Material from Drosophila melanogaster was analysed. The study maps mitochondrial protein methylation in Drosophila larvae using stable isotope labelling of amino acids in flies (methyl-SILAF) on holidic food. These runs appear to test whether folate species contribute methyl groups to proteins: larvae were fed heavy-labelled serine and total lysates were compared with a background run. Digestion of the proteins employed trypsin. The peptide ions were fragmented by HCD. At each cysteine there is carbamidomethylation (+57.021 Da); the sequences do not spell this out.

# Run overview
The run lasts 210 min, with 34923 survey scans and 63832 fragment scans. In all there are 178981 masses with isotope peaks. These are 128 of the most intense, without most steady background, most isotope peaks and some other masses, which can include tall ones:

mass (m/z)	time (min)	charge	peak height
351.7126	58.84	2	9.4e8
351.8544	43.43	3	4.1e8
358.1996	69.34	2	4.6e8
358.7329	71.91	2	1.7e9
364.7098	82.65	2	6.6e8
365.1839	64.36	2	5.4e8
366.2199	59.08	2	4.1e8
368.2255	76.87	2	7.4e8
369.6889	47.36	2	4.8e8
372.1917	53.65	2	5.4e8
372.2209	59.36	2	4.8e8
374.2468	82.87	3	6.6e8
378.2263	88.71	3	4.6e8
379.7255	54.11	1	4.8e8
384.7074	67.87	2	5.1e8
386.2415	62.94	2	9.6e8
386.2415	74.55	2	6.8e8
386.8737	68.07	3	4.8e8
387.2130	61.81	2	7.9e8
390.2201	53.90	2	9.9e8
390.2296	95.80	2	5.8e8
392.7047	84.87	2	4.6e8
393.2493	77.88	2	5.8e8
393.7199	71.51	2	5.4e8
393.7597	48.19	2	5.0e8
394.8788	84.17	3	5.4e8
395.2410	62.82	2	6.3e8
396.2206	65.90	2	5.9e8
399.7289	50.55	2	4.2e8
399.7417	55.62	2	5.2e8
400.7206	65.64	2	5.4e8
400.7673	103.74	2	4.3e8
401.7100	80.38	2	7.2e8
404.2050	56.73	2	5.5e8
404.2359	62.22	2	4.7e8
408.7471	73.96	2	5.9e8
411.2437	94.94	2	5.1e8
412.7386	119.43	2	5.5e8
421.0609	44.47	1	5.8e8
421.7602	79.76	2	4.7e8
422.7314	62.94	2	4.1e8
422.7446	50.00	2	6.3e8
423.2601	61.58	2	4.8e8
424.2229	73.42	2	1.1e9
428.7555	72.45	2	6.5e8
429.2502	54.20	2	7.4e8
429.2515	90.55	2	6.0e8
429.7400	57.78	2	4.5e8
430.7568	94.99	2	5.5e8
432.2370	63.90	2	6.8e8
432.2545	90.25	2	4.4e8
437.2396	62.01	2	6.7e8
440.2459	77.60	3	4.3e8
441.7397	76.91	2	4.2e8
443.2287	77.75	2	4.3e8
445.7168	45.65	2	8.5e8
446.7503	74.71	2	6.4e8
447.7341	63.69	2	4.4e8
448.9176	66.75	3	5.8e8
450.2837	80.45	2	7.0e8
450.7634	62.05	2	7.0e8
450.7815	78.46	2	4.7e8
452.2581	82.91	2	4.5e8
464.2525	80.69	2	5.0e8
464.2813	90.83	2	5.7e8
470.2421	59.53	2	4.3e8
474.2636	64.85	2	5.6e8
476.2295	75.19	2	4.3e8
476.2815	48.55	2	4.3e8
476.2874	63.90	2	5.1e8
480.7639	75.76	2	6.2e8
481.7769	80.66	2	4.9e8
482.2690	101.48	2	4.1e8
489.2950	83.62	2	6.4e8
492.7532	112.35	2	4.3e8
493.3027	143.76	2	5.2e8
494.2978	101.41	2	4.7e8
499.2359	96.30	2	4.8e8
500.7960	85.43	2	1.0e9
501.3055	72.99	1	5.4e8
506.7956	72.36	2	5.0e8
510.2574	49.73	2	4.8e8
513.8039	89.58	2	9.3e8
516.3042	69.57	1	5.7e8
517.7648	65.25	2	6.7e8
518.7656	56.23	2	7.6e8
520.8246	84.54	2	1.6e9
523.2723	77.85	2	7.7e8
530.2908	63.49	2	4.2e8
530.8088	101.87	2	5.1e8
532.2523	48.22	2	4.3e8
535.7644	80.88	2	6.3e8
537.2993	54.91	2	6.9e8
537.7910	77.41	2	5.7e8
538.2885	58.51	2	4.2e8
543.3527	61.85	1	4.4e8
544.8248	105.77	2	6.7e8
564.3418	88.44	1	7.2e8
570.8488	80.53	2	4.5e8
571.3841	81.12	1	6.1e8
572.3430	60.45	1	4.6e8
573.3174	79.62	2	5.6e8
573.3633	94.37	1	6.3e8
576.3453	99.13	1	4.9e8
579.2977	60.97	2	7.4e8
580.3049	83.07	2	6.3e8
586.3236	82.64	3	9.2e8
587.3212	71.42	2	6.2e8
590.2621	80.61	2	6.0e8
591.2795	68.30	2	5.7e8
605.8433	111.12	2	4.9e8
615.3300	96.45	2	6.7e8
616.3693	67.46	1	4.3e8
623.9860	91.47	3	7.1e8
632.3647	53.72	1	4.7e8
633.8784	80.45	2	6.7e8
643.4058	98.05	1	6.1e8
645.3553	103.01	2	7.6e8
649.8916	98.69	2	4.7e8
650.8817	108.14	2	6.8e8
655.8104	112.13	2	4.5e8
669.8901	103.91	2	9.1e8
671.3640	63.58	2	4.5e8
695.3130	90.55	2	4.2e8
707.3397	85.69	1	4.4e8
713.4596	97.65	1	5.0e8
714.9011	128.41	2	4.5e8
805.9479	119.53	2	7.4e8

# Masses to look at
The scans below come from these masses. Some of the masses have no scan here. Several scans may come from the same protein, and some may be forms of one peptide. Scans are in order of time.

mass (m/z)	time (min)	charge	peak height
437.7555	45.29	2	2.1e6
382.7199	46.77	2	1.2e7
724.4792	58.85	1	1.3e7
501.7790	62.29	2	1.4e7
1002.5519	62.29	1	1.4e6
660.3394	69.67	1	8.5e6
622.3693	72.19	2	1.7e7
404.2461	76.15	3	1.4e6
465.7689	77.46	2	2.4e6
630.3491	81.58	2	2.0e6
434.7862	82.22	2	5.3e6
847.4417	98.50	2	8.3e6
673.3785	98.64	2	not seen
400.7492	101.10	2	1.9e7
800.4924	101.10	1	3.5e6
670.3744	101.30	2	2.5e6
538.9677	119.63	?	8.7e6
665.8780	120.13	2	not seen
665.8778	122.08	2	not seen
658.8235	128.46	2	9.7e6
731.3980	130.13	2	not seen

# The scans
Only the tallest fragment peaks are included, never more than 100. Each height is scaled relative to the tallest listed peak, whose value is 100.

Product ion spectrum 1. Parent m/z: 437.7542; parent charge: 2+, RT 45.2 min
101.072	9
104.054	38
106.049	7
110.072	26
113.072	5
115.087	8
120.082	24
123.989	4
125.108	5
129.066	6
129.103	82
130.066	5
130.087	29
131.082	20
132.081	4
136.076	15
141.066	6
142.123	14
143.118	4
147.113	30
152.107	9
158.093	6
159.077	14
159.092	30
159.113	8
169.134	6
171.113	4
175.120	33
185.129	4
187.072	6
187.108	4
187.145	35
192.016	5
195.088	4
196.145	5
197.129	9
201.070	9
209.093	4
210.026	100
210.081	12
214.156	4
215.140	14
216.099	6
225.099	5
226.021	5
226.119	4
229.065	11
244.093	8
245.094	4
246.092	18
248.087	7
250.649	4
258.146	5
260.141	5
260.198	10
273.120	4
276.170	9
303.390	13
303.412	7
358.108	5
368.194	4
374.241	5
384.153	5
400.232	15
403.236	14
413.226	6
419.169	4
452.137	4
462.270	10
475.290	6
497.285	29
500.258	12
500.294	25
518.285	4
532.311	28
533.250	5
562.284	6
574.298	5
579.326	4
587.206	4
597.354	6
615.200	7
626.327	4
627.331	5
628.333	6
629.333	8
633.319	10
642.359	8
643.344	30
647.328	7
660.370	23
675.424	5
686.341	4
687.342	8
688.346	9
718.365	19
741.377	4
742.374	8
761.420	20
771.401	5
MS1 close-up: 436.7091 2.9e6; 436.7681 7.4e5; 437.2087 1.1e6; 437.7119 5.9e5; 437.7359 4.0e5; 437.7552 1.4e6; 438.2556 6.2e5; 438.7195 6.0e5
Fragment ions:
y1	147.113
y2	260.198
y3	374.241
y4	475.290
y5	532.311
y6	660.370
y7	761.420
b2	215.140
y1-H2O	129.103
y1-NH3	130.087
y5-NH3++	258.146
y6-H2O	642.359
y6-NH3	643.344
b2-H2O	197.129
a2	187.145
int GTN	273.120
imm Q	101.072
Proposed peptides: {"LTQGTNLK": "99%"}
Source protein: DEAD box protein 21E2 (Dbp21E2, Q9VPT3)

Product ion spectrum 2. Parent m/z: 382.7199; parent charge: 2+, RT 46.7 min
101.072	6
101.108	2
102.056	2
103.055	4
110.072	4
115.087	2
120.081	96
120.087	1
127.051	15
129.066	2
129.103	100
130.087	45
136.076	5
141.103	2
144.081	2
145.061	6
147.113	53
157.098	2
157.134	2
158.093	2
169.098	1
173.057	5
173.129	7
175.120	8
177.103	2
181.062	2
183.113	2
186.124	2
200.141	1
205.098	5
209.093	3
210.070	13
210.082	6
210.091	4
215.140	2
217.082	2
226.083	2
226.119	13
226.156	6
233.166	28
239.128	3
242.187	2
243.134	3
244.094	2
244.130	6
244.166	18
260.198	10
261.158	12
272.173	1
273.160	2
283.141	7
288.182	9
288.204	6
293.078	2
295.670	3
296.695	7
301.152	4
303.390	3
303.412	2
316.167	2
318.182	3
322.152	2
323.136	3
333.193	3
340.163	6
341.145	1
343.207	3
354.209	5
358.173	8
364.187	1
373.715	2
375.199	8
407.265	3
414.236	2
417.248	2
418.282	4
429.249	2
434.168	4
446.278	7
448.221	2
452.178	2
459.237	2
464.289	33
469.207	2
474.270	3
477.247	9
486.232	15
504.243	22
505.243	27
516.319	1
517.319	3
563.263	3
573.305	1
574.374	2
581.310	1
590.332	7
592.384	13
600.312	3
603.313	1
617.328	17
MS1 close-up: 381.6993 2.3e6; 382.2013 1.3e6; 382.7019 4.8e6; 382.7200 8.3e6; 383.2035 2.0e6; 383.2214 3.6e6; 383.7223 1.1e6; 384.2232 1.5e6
Fragment ions:
y1	147.113
y4	464.289
y6++	354.209
b2	186.124
b3	301.152
b4	414.236
y1-H2O	129.103
y1-NH3	130.087
y3-H2O	333.193
y4-H2O	446.278
b2-NH3	169.098
b3-H2O	283.141
b6-H2O	600.312
a3	273.160
parent-H2O++	373.715
int LFG	318.182
imm K	101.108
imm F	120.081
Proposed peptides: {"GKDLFGK": "90%"}
Source protein: RIM-binding protein, isoform F (Rbp, A0A0B4JDC9)

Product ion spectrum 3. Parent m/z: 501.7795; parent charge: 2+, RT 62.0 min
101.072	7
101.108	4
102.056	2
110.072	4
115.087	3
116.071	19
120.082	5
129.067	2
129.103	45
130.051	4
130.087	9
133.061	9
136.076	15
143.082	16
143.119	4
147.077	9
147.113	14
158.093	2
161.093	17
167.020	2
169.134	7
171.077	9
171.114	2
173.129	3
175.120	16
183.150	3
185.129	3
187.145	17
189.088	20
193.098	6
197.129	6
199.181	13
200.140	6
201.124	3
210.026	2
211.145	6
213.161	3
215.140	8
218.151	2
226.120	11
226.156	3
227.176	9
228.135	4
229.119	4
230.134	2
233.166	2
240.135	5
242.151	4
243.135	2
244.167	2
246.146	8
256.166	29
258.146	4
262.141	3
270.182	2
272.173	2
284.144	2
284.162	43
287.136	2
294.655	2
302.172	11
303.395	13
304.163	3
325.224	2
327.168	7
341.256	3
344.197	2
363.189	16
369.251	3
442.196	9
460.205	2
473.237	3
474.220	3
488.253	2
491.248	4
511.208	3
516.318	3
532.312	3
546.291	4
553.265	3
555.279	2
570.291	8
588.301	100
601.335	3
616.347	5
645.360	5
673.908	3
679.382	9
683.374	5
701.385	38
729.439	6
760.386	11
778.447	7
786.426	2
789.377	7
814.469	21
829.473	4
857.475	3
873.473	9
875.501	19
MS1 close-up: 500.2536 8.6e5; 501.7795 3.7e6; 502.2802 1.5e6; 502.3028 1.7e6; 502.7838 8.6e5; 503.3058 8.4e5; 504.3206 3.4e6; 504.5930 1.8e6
Fragment ions:
y1	147.113
y2	262.141
y3	363.189
y4	491.248
y5	588.301
y5++	294.655
y6	701.385
y7	814.469
b2	189.088
b3	302.172
y1-H2O	129.103
y1-NH3	130.087
y4-H2O	473.237
y4-NH3	474.220
y5-H2O	570.291
y6-H2O	683.374
b2-H2O	171.077
b3-H2O	284.162
a2	161.093
int PQT	327.168
int PQTD	442.196
imm Q	101.072
imm K	101.108
Proposed peptides: {"STILPQTDK": "99%"}
Source protein: alanine transaminase (Alat, Q9VYD9)
Probable co-eluting peptide: KPVFSGIQK (2+, m/z 502.31): b2 226.156, b3 325.224, y5 532.312, b6 616.347, y6 679.382, y7 778.447, y8 875.501

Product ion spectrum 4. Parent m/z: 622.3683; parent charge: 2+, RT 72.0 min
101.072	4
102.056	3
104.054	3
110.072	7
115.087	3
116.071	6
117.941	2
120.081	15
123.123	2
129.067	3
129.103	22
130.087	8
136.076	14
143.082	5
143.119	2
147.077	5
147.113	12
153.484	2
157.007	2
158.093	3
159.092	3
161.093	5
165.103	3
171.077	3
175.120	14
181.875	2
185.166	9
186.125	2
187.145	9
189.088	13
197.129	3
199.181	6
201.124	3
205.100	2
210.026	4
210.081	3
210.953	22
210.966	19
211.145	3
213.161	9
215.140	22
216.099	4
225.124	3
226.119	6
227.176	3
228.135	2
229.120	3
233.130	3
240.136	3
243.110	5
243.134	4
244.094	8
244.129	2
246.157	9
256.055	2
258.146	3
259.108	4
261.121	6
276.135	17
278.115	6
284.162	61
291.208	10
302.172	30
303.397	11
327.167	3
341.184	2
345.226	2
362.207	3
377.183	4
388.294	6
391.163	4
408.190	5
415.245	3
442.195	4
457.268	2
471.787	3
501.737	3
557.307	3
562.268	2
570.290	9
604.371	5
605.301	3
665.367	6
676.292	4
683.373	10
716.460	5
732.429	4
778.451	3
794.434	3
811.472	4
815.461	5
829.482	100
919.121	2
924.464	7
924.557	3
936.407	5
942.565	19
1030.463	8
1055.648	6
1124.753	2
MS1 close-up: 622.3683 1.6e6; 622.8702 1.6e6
Relative to scan 3, the neutral mass is about 241.18 Da heavier. Recurring here: scan 3's b2, b3 and y1. Moved by the same mass, divided by the ion's charge: that scan's y3 to 604.371 (y5 here), y4 to 732.429 (y6 here), y5 to 829.482 (y7 here), y5++ to 415.245 (y7++ here), y6 to 942.565 (y8 here).
Fragment ions:
y1	147.113
y3	388.294
y5	604.371
y6	732.429
y7	829.482
y7++	415.245
y8	942.565
y8++	471.787
y9	1055.648
b2	189.088
b3	302.172
y1-H2O	129.103
y1-NH3	130.087
y7-H2O	811.472
y8-H2O	924.557
b2-H2O	171.077
b3-H2O	284.162
a2	161.093
int PQT	327.167
int PQTD	442.195
int PQTDK	570.290
int PQTDKL	683.373
imm Q	101.072
Proposed peptides: {"STILPQTDKLK": "99%"}
Source protein: alanine transaminase (Alat, Q9VYD9)

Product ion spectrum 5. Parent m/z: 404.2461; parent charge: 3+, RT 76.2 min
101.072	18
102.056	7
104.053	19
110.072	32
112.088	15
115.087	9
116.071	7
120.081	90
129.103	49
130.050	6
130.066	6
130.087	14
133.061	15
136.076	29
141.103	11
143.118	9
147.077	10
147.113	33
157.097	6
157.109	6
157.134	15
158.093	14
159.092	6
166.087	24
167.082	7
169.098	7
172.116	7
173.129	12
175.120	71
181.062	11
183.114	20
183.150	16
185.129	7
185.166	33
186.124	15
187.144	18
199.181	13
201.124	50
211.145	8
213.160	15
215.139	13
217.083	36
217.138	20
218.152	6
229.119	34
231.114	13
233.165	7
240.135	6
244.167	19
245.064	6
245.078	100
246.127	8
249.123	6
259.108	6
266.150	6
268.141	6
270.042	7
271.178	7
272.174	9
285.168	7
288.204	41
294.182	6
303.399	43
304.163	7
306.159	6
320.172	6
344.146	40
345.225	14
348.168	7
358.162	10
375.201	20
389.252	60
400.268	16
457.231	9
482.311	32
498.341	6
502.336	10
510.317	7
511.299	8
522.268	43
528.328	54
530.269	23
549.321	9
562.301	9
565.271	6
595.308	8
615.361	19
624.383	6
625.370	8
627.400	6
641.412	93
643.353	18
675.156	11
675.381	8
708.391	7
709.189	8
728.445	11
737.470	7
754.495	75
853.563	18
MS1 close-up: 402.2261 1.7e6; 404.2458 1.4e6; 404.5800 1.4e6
Fragment ions:
y1	147.113
y2	244.167
y3	400.268
y4	528.328
y5	641.412
y6	754.495
y7	853.563
y9++	549.321
b2	229.119
b3	358.162
b4	457.231
y1-H2O	129.103
y1-NH3	130.087
y4-H2O	510.317
y4-NH3	511.299
y5-NH3	624.383
y6-NH3	737.470
a2	201.124
int DEV	344.146
imm Q	101.072
imm E	102.056
imm R-NH3	112.088
Proposed peptides: {"IDEVLLQRPK": "99%"}
Source protein: Pyridoxal phosphate homeostasis protein (Dmel\CG1983, Q9VA97)

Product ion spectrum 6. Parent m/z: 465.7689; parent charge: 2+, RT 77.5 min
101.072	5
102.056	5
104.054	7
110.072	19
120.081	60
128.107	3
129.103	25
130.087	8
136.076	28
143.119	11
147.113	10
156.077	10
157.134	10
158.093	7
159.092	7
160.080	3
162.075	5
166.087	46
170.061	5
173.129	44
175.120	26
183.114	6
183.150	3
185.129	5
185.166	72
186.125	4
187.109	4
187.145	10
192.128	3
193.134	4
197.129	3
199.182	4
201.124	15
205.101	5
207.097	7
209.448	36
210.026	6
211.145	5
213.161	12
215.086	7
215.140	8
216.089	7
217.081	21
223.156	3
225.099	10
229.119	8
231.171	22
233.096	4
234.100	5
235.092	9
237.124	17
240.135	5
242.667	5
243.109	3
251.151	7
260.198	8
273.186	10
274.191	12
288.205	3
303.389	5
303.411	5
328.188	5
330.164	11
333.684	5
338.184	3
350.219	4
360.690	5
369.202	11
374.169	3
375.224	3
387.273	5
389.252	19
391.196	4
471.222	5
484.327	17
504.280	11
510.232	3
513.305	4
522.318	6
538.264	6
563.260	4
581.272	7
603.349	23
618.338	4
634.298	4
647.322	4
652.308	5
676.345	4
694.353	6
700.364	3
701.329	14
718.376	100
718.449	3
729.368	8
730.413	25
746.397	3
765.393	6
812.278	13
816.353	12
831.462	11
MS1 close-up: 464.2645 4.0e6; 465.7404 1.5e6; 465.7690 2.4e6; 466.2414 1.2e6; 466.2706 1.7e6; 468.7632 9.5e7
Fragment ions:
y1	175.120
y2	288.205
y3	389.252
y4	504.280
y5	603.349
y6	718.376
y7	831.462
b2	213.161
b3	328.188
y1-NH3	158.093
y6-H2O	700.364
a2	185.166
Proposed peptides: {"VIDVDTIR": "99%"}
Source protein: DEAD box protein 21E2 (Dbp21E2, Q9VPT3)

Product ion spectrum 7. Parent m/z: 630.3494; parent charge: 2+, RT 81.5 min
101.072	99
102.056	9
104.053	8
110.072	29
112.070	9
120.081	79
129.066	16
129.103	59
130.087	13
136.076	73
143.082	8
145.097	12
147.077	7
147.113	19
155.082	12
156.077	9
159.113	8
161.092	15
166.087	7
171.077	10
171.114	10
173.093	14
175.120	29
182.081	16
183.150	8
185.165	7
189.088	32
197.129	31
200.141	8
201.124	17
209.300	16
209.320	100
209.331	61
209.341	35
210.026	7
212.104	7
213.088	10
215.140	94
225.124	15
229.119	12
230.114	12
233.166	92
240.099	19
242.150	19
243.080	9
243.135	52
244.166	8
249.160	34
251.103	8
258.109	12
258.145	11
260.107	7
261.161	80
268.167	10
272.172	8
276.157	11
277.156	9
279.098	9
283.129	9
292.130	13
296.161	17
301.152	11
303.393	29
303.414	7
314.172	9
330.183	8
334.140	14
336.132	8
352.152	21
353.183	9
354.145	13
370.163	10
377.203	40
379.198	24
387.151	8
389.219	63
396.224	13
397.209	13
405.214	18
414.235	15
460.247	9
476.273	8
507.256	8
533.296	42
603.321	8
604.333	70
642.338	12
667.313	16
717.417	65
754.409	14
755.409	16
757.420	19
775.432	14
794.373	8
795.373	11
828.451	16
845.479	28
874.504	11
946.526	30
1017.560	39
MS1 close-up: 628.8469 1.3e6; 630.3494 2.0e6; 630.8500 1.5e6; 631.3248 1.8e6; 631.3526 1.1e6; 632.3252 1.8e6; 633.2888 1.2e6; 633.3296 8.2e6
Fragment ions:
y1	147.113
y2	276.157
y3	377.203
y4	476.273
y5	533.296
y6	604.333
y7	717.417
y8	845.479
y9	946.526
y10	1017.560
b2	243.135
b3	314.172
y1-H2O	129.103
y1-NH3	130.087
y2-H2O	258.145
y8-NH3	828.451
y8-H2O++	414.235
b2-H2O	225.124
b3-H2O	296.161
b4-H2O	397.209
a1	102.056
a2	215.140
int IAG	242.150
int ATQ	301.152
imm Q	101.072
Proposed peptides: {"ELATQIAGVTEK": "99%"}
Source protein: DEAD box protein 21E2 (Dbp21E2, Q9VPT3)

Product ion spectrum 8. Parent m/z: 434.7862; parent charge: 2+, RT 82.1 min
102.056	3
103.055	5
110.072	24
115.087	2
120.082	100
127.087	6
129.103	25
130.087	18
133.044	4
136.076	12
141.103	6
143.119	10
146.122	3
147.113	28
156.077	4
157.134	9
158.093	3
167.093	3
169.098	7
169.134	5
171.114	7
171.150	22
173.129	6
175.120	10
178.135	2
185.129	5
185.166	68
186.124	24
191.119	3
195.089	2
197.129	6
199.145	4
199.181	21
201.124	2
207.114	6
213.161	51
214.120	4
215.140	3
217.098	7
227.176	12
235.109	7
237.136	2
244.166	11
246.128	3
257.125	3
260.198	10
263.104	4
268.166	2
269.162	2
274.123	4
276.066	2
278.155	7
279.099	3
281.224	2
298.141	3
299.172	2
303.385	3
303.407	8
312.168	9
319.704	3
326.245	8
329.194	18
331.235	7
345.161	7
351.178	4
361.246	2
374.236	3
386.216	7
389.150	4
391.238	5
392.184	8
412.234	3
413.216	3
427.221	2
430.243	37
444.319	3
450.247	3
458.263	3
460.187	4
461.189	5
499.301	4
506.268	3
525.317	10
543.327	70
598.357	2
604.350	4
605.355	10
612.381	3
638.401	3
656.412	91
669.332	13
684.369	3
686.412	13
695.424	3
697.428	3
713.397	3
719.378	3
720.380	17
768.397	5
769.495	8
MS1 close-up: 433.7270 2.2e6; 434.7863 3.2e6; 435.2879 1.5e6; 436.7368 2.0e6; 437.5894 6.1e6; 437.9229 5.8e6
Fragment ions:
y1	175.120
y3	329.194
y4	430.243
y5	543.327
y6	656.412
y7	769.495
b2	213.161
b3	326.245
y1-NH3	158.093
y3-NH3	312.168
y4-H2O	412.234
y4-NH3	413.216
y4-NH3++	207.114
y5-H2O	525.317
y6-H2O	638.401
y6-H2O++	319.704
a2	185.166
Proposed peptides: {"VLILTPGR": "99%"}
Source protein: DEAD box protein 21E2 (Dbp21E2, Q9VPT3)
Probable co-eluting peptide: FDCLALK (2+, m/z 433.73): y1 147.113, y2 260.198, b2 263.104, y3 331.235, y4 444.319, y5 604.350, y6 719.378

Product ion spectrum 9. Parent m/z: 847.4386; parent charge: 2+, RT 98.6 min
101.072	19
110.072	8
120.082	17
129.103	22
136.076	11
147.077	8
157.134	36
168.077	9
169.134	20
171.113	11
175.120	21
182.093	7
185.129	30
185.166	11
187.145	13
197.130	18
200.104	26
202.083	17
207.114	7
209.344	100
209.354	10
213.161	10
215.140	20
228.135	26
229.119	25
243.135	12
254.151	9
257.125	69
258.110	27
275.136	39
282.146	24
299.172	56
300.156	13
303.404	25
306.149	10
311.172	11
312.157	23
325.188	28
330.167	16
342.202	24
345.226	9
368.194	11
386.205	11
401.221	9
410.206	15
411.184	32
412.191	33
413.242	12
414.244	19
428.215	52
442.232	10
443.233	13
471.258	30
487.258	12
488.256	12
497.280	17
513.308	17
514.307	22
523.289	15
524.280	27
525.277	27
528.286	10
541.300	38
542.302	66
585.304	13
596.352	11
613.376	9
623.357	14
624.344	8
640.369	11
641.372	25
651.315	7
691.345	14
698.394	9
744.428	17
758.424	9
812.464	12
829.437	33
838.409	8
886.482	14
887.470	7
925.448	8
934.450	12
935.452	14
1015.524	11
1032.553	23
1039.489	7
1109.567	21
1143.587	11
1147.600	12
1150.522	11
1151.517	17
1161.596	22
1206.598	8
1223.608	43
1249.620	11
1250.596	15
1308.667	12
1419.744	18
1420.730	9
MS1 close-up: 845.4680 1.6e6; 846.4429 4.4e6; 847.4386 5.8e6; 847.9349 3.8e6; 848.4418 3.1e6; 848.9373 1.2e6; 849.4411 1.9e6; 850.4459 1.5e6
Fragment ions:
y2	147.077
y3	275.136
y5	471.258
y6	585.304
y8	812.464
y10	1032.553
y11	1161.596
y12	1308.667
b2	185.129
b3	299.172
b4	386.205
b10	1109.567
b11	1223.608
b13	1419.744
y3-H2O	257.125
y3-NH3	258.110
y10-NH3	1015.524
y11-H2O	1143.587
b3-NH3	282.146
b4-H2O	368.194
a2	157.134
int VNP	311.172
int PVQ	325.188
imm Q	101.072
imm F	120.082
imm Y	136.076
Proposed peptides: {"ALNSFEGYKVNPVQGA": "99%"}
Source protein: alanine transaminase (Alat, Q9VYD9)

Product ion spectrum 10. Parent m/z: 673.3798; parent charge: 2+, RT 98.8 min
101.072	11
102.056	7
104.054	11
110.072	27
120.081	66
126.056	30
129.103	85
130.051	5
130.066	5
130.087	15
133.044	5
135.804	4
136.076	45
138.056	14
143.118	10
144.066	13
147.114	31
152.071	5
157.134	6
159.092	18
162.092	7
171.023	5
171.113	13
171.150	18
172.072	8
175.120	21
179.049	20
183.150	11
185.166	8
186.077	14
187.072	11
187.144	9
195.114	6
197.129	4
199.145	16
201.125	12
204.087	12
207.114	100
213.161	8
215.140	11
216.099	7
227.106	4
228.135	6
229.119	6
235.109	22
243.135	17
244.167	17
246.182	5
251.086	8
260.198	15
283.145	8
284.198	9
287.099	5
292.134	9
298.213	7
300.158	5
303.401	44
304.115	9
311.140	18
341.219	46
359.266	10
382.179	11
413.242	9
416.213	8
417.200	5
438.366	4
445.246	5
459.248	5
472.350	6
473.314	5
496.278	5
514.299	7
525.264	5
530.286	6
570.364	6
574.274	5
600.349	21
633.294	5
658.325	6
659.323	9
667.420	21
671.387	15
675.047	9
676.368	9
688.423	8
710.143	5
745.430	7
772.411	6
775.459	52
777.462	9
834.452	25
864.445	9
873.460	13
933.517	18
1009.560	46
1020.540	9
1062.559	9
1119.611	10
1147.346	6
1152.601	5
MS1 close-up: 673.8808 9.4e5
Fragment ions:
y1	175.120
y5	600.349
y6	671.387
y7	834.452
y8	933.517
y9	1062.559
b2	171.113
b3	284.198
b4	413.242
a2	143.118
imm Q	101.072
imm E	102.056
imm Y	136.076
Proposed peptides: {"AVIEVYAPSLQR": "90%"}
Source protein: Serine--tRNA synthetase-like protein Slimp (Slimp, Q95T19)

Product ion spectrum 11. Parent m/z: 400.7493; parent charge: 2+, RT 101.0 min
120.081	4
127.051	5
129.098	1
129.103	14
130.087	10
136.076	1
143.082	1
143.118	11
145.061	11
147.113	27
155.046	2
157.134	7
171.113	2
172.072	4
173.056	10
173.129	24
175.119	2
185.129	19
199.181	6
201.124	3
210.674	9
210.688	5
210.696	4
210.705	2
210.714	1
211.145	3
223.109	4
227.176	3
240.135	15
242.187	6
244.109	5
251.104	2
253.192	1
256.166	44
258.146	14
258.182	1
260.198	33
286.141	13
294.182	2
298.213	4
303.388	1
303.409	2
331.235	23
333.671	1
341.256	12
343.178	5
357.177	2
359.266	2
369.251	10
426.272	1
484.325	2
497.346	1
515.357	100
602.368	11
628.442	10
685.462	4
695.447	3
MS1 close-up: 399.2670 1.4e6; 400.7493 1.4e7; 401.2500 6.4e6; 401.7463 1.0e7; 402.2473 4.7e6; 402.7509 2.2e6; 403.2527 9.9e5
Fragment ions:
y1	147.113
y2	260.198
y3	331.235
y5	515.357
y5++	258.182
y6	628.442
y7	685.462
b2	173.056
b3	286.141
y1-H2O	129.103
y1-NH3	130.087
y2-H2O	242.187
b2-H2O	155.046
a2	145.061
a3	258.146
int AA	143.082
int GI-CO	143.118
int LA-CO	157.134
int GI	171.113
int LA	185.129
int IL-CO	199.181
int IL	227.176
int LAA	256.166
int ILA	298.213
int ILAA	369.251
Proposed peptides: {"DGILAALK": "98%"}
Source protein: alanine transaminase (Alat, Q9VYD9)

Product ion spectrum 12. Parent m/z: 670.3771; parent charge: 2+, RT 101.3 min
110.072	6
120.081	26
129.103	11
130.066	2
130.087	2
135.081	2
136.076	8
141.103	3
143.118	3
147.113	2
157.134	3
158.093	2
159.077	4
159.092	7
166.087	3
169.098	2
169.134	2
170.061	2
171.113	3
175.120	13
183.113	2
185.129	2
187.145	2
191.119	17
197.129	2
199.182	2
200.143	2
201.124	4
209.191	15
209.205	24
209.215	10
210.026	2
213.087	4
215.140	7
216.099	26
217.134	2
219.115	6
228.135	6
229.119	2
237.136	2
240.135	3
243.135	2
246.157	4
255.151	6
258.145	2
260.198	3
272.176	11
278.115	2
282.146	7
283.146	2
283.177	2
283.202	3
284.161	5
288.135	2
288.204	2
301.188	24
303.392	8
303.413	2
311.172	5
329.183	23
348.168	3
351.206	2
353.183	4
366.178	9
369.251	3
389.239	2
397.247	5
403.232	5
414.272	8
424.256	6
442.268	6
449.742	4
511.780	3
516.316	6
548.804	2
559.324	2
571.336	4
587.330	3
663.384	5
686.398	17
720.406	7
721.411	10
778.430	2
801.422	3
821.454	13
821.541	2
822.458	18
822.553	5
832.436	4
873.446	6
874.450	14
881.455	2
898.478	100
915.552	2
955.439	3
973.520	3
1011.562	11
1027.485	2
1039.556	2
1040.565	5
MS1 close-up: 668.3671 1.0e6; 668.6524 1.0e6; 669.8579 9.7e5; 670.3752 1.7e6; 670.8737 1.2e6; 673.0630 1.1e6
Fragment ions:
y1	175.120
y2	288.204
y5	587.330
y6	686.398
y7	801.422
y8	898.478
y8++	449.742
y9	1011.562
b2	159.077
b3	216.099
b4	329.183
b5	442.268
y1-NH3	158.093
y8-NH3	881.455
b4-H2O	311.172
b5-H2O	424.256
a4	301.188
a5	414.272
int GGL	228.135
Proposed peptides: {"TGGLLPDVNANIR": "90%"}
Source protein: DEAD box protein 21E2 (Dbp21E2, Q9VPT3)

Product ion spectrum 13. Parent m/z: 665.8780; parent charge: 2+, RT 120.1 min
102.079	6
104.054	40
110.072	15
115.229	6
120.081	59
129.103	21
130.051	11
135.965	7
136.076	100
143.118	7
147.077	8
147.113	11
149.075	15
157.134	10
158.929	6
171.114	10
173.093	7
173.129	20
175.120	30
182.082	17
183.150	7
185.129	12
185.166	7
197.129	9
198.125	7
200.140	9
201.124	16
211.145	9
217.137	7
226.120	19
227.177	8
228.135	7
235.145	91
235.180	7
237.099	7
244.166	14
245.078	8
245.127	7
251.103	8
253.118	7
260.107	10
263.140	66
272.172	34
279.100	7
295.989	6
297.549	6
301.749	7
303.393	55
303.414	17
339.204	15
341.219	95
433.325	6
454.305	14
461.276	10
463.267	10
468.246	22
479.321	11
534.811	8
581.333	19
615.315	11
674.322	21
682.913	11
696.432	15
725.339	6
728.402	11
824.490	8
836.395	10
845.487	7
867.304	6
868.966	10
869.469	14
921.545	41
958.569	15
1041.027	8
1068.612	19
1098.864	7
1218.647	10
Fragment ions:
y1	147.113
y2	244.166
y3	341.219
y4	454.305
y6	696.432
y7	824.490
y8	921.545
y8++	461.276
y9	1068.612
y9++	534.811
b2	263.140
y1-H2O	129.103
b2-H2O	245.127
a2	235.145
int IP-CO	183.150
int PQ-CO	198.125
int IP	211.145
int PQ	226.120
int PQI	339.204
int PQIE	468.246
int PQIEI	581.333
imm F	120.081
imm Y	136.076
Proposed peptides: {"YVFPQIEIPPK": "99%"}
Source protein: alanine transaminase (Alat, Q9VYD9)

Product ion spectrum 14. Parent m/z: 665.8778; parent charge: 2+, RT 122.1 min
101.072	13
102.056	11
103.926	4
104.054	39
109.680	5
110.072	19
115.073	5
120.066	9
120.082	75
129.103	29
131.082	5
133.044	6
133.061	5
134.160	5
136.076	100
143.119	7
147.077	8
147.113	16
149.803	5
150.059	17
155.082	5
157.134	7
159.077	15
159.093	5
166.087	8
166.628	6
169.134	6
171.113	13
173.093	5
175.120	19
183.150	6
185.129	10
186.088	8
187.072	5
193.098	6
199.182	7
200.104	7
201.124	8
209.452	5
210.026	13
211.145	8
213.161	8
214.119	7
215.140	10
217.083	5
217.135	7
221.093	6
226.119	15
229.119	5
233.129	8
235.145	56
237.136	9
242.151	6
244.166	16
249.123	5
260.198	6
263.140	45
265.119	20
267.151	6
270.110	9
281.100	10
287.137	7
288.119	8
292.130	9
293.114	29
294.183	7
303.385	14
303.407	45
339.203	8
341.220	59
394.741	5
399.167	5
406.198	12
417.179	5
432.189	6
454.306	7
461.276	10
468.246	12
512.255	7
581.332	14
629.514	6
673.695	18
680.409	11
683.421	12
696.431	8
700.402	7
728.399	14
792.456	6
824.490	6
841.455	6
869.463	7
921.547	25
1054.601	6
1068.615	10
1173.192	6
The same precursor as scan 13, but 2 min later. The peaks in common include scan 13's y2, y3, y4, y6, y7, y8, y8++ and y9.
Fragment ions:
y1	147.113
y2	244.166
y3	341.220
y4	454.306
y6	696.431
y7	824.490
y8	921.547
y8++	461.276
y9	1068.615
b2	263.140
y1-H2O	129.103
a2	235.145
int PQI	339.203
int PQIE	468.246
int PQIEI	581.332
imm Q	101.072
imm E	102.056
imm F	120.082
imm Y	136.076
Proposed peptides: {"YVFPQIEIPPK": "99%"}
Source protein: alanine transaminase (Alat, Q9VYD9)

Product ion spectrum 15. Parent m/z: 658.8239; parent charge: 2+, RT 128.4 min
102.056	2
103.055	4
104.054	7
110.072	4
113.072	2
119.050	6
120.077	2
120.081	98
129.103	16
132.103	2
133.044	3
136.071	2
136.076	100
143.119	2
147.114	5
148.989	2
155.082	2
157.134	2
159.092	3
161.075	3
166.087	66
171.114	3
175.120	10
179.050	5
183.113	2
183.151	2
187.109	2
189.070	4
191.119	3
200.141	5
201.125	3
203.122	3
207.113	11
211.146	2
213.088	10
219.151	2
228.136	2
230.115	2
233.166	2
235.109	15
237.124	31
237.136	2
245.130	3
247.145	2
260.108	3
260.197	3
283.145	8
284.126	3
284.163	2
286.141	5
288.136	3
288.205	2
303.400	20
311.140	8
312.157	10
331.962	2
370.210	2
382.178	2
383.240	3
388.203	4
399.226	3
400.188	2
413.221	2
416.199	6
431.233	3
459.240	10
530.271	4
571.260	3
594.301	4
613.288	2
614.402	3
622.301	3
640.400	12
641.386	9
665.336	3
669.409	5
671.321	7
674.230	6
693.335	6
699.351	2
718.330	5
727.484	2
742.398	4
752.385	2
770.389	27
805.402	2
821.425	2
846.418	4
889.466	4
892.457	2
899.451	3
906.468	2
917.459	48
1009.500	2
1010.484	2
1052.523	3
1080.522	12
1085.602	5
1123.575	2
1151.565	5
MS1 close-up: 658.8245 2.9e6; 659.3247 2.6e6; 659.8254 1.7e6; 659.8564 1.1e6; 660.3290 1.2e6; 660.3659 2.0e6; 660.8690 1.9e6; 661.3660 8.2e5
Fragment ions:
y1	166.087
y2	237.124
y3	400.188
b2	200.141
b4	388.203
b5	459.240
b7	671.321
b8	770.389
b9	917.459
b10	1080.522
b11	1151.565
y3-H2O	382.178
b2-NH3	183.113
b8-H2O	752.385
b9-H2O	899.451
a8	742.398
a9	889.466
a10	1052.523
int GM-CO	161.075
int GM	189.070
int YA-CO	207.113
int PD	213.088
int VF-CO	219.151
int YA	235.109
int VF	247.145
int GMA	260.108
int FY-CO	283.145
int APD	284.126
int FY	311.140
int PDV	312.157
imm M	104.054
imm F	120.081
imm Y	136.076
Proposed peptides: {"AKGMAPDVFYAF": "99%"}
Source protein: alanine transaminase (Alat, Q9VYD9)

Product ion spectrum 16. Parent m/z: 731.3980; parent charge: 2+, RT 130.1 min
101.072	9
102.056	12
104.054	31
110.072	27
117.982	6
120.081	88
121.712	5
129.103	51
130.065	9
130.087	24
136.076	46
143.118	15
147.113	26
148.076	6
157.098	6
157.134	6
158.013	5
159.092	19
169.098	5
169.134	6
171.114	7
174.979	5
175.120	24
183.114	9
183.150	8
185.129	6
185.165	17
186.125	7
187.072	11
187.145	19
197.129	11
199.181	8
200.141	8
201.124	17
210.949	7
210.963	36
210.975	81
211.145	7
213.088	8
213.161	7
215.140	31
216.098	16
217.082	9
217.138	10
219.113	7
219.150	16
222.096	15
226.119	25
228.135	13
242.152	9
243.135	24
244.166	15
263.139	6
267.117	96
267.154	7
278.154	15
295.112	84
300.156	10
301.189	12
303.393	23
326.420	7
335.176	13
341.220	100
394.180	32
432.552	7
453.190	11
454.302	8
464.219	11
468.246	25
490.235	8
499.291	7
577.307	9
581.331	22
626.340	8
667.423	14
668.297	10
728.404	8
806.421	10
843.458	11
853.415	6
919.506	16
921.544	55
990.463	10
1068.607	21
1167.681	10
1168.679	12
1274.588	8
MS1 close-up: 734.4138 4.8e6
Compared with scan 13, this peptide measures about 131.04 Da heavier. Recurring here: that scan's y1, y2, y3, y4, y8 and y9. Moved by the same mass: scan 13's b2 to 394.180 (b3 here).
Fragment ions:
y1	147.113
y2	244.166
y3	341.220
y4	454.302
y8	921.544
y9	1068.607
y10	1167.681
b2	295.112
b3	394.180
y1-H2O	129.103
y1-NH3	130.087
a2	267.117
int IP-CO	183.150
int IP	211.145
int IE-CO	215.140
int PQ	226.119
int QI	242.152
int IE	243.135
int YV	263.139
int PQIE	468.246
int PQIEI	581.331
imm Q	101.072
imm E	102.056
imm M	104.054
imm F	120.081
imm Y	136.076
y10 isotope	1168.679
Proposed peptides: {"MYVFPQIEIPPK": "99%"}
Source protein: alanine transaminase (Alat, Q9VYD9)

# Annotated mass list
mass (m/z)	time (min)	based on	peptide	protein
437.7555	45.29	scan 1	LTQGTNLK	Dbp21E2
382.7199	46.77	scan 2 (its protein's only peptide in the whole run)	GKDLFGK	Rbp (rests on one peptide)
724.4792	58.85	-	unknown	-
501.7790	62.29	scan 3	STILPQTDK	Alat
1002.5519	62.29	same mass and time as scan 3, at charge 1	STILPQTDK	Alat
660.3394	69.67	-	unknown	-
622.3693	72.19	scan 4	STILPQTDKLK	Alat
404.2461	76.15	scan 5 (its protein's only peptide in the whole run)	IDEVLLQRPK	Pyridoxal phosphate homeostasis protein (Q9VA97) (rests on one peptide)
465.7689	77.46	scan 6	VIDVDTIR	Dbp21E2
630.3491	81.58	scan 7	ELATQIAGVTEK	Dbp21E2
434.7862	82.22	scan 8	VLILTPGR	Dbp21E2
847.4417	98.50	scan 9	ALNSFEGYKVNPVQGA	Alat
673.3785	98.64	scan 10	AVIEVYAPSLQR	Slimp
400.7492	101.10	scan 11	DGILAALK	Alat
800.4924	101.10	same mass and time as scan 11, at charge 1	DGILAALK	Alat
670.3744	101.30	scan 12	TGGLLPDVNANIR	Dbp21E2
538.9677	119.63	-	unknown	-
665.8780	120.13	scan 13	YVFPQIEIPPK	Alat
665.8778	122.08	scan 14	YVFPQIEIPPK	Alat
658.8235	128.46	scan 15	AKGMAPDVFYAF	Alat
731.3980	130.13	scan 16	MYVFPQIEIPPK	Alat

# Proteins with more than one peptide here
- Scans 1, 6, 7, 8 and 12: 5 peptides of DEAD box protein 21E2 (Dbp21E2, Q9VPT3). These scans cover residues 187-214, 318-325 and 490-502 of its 536 residues.
- Scans 3, 4, 9, 11, 13, 14, 15 and 16: 7 peptides of alanine transaminase (Alat, Q9VYD9). These scans cover residues 459-466, 475-502, 509-520 and 547-557 of its 575 residues.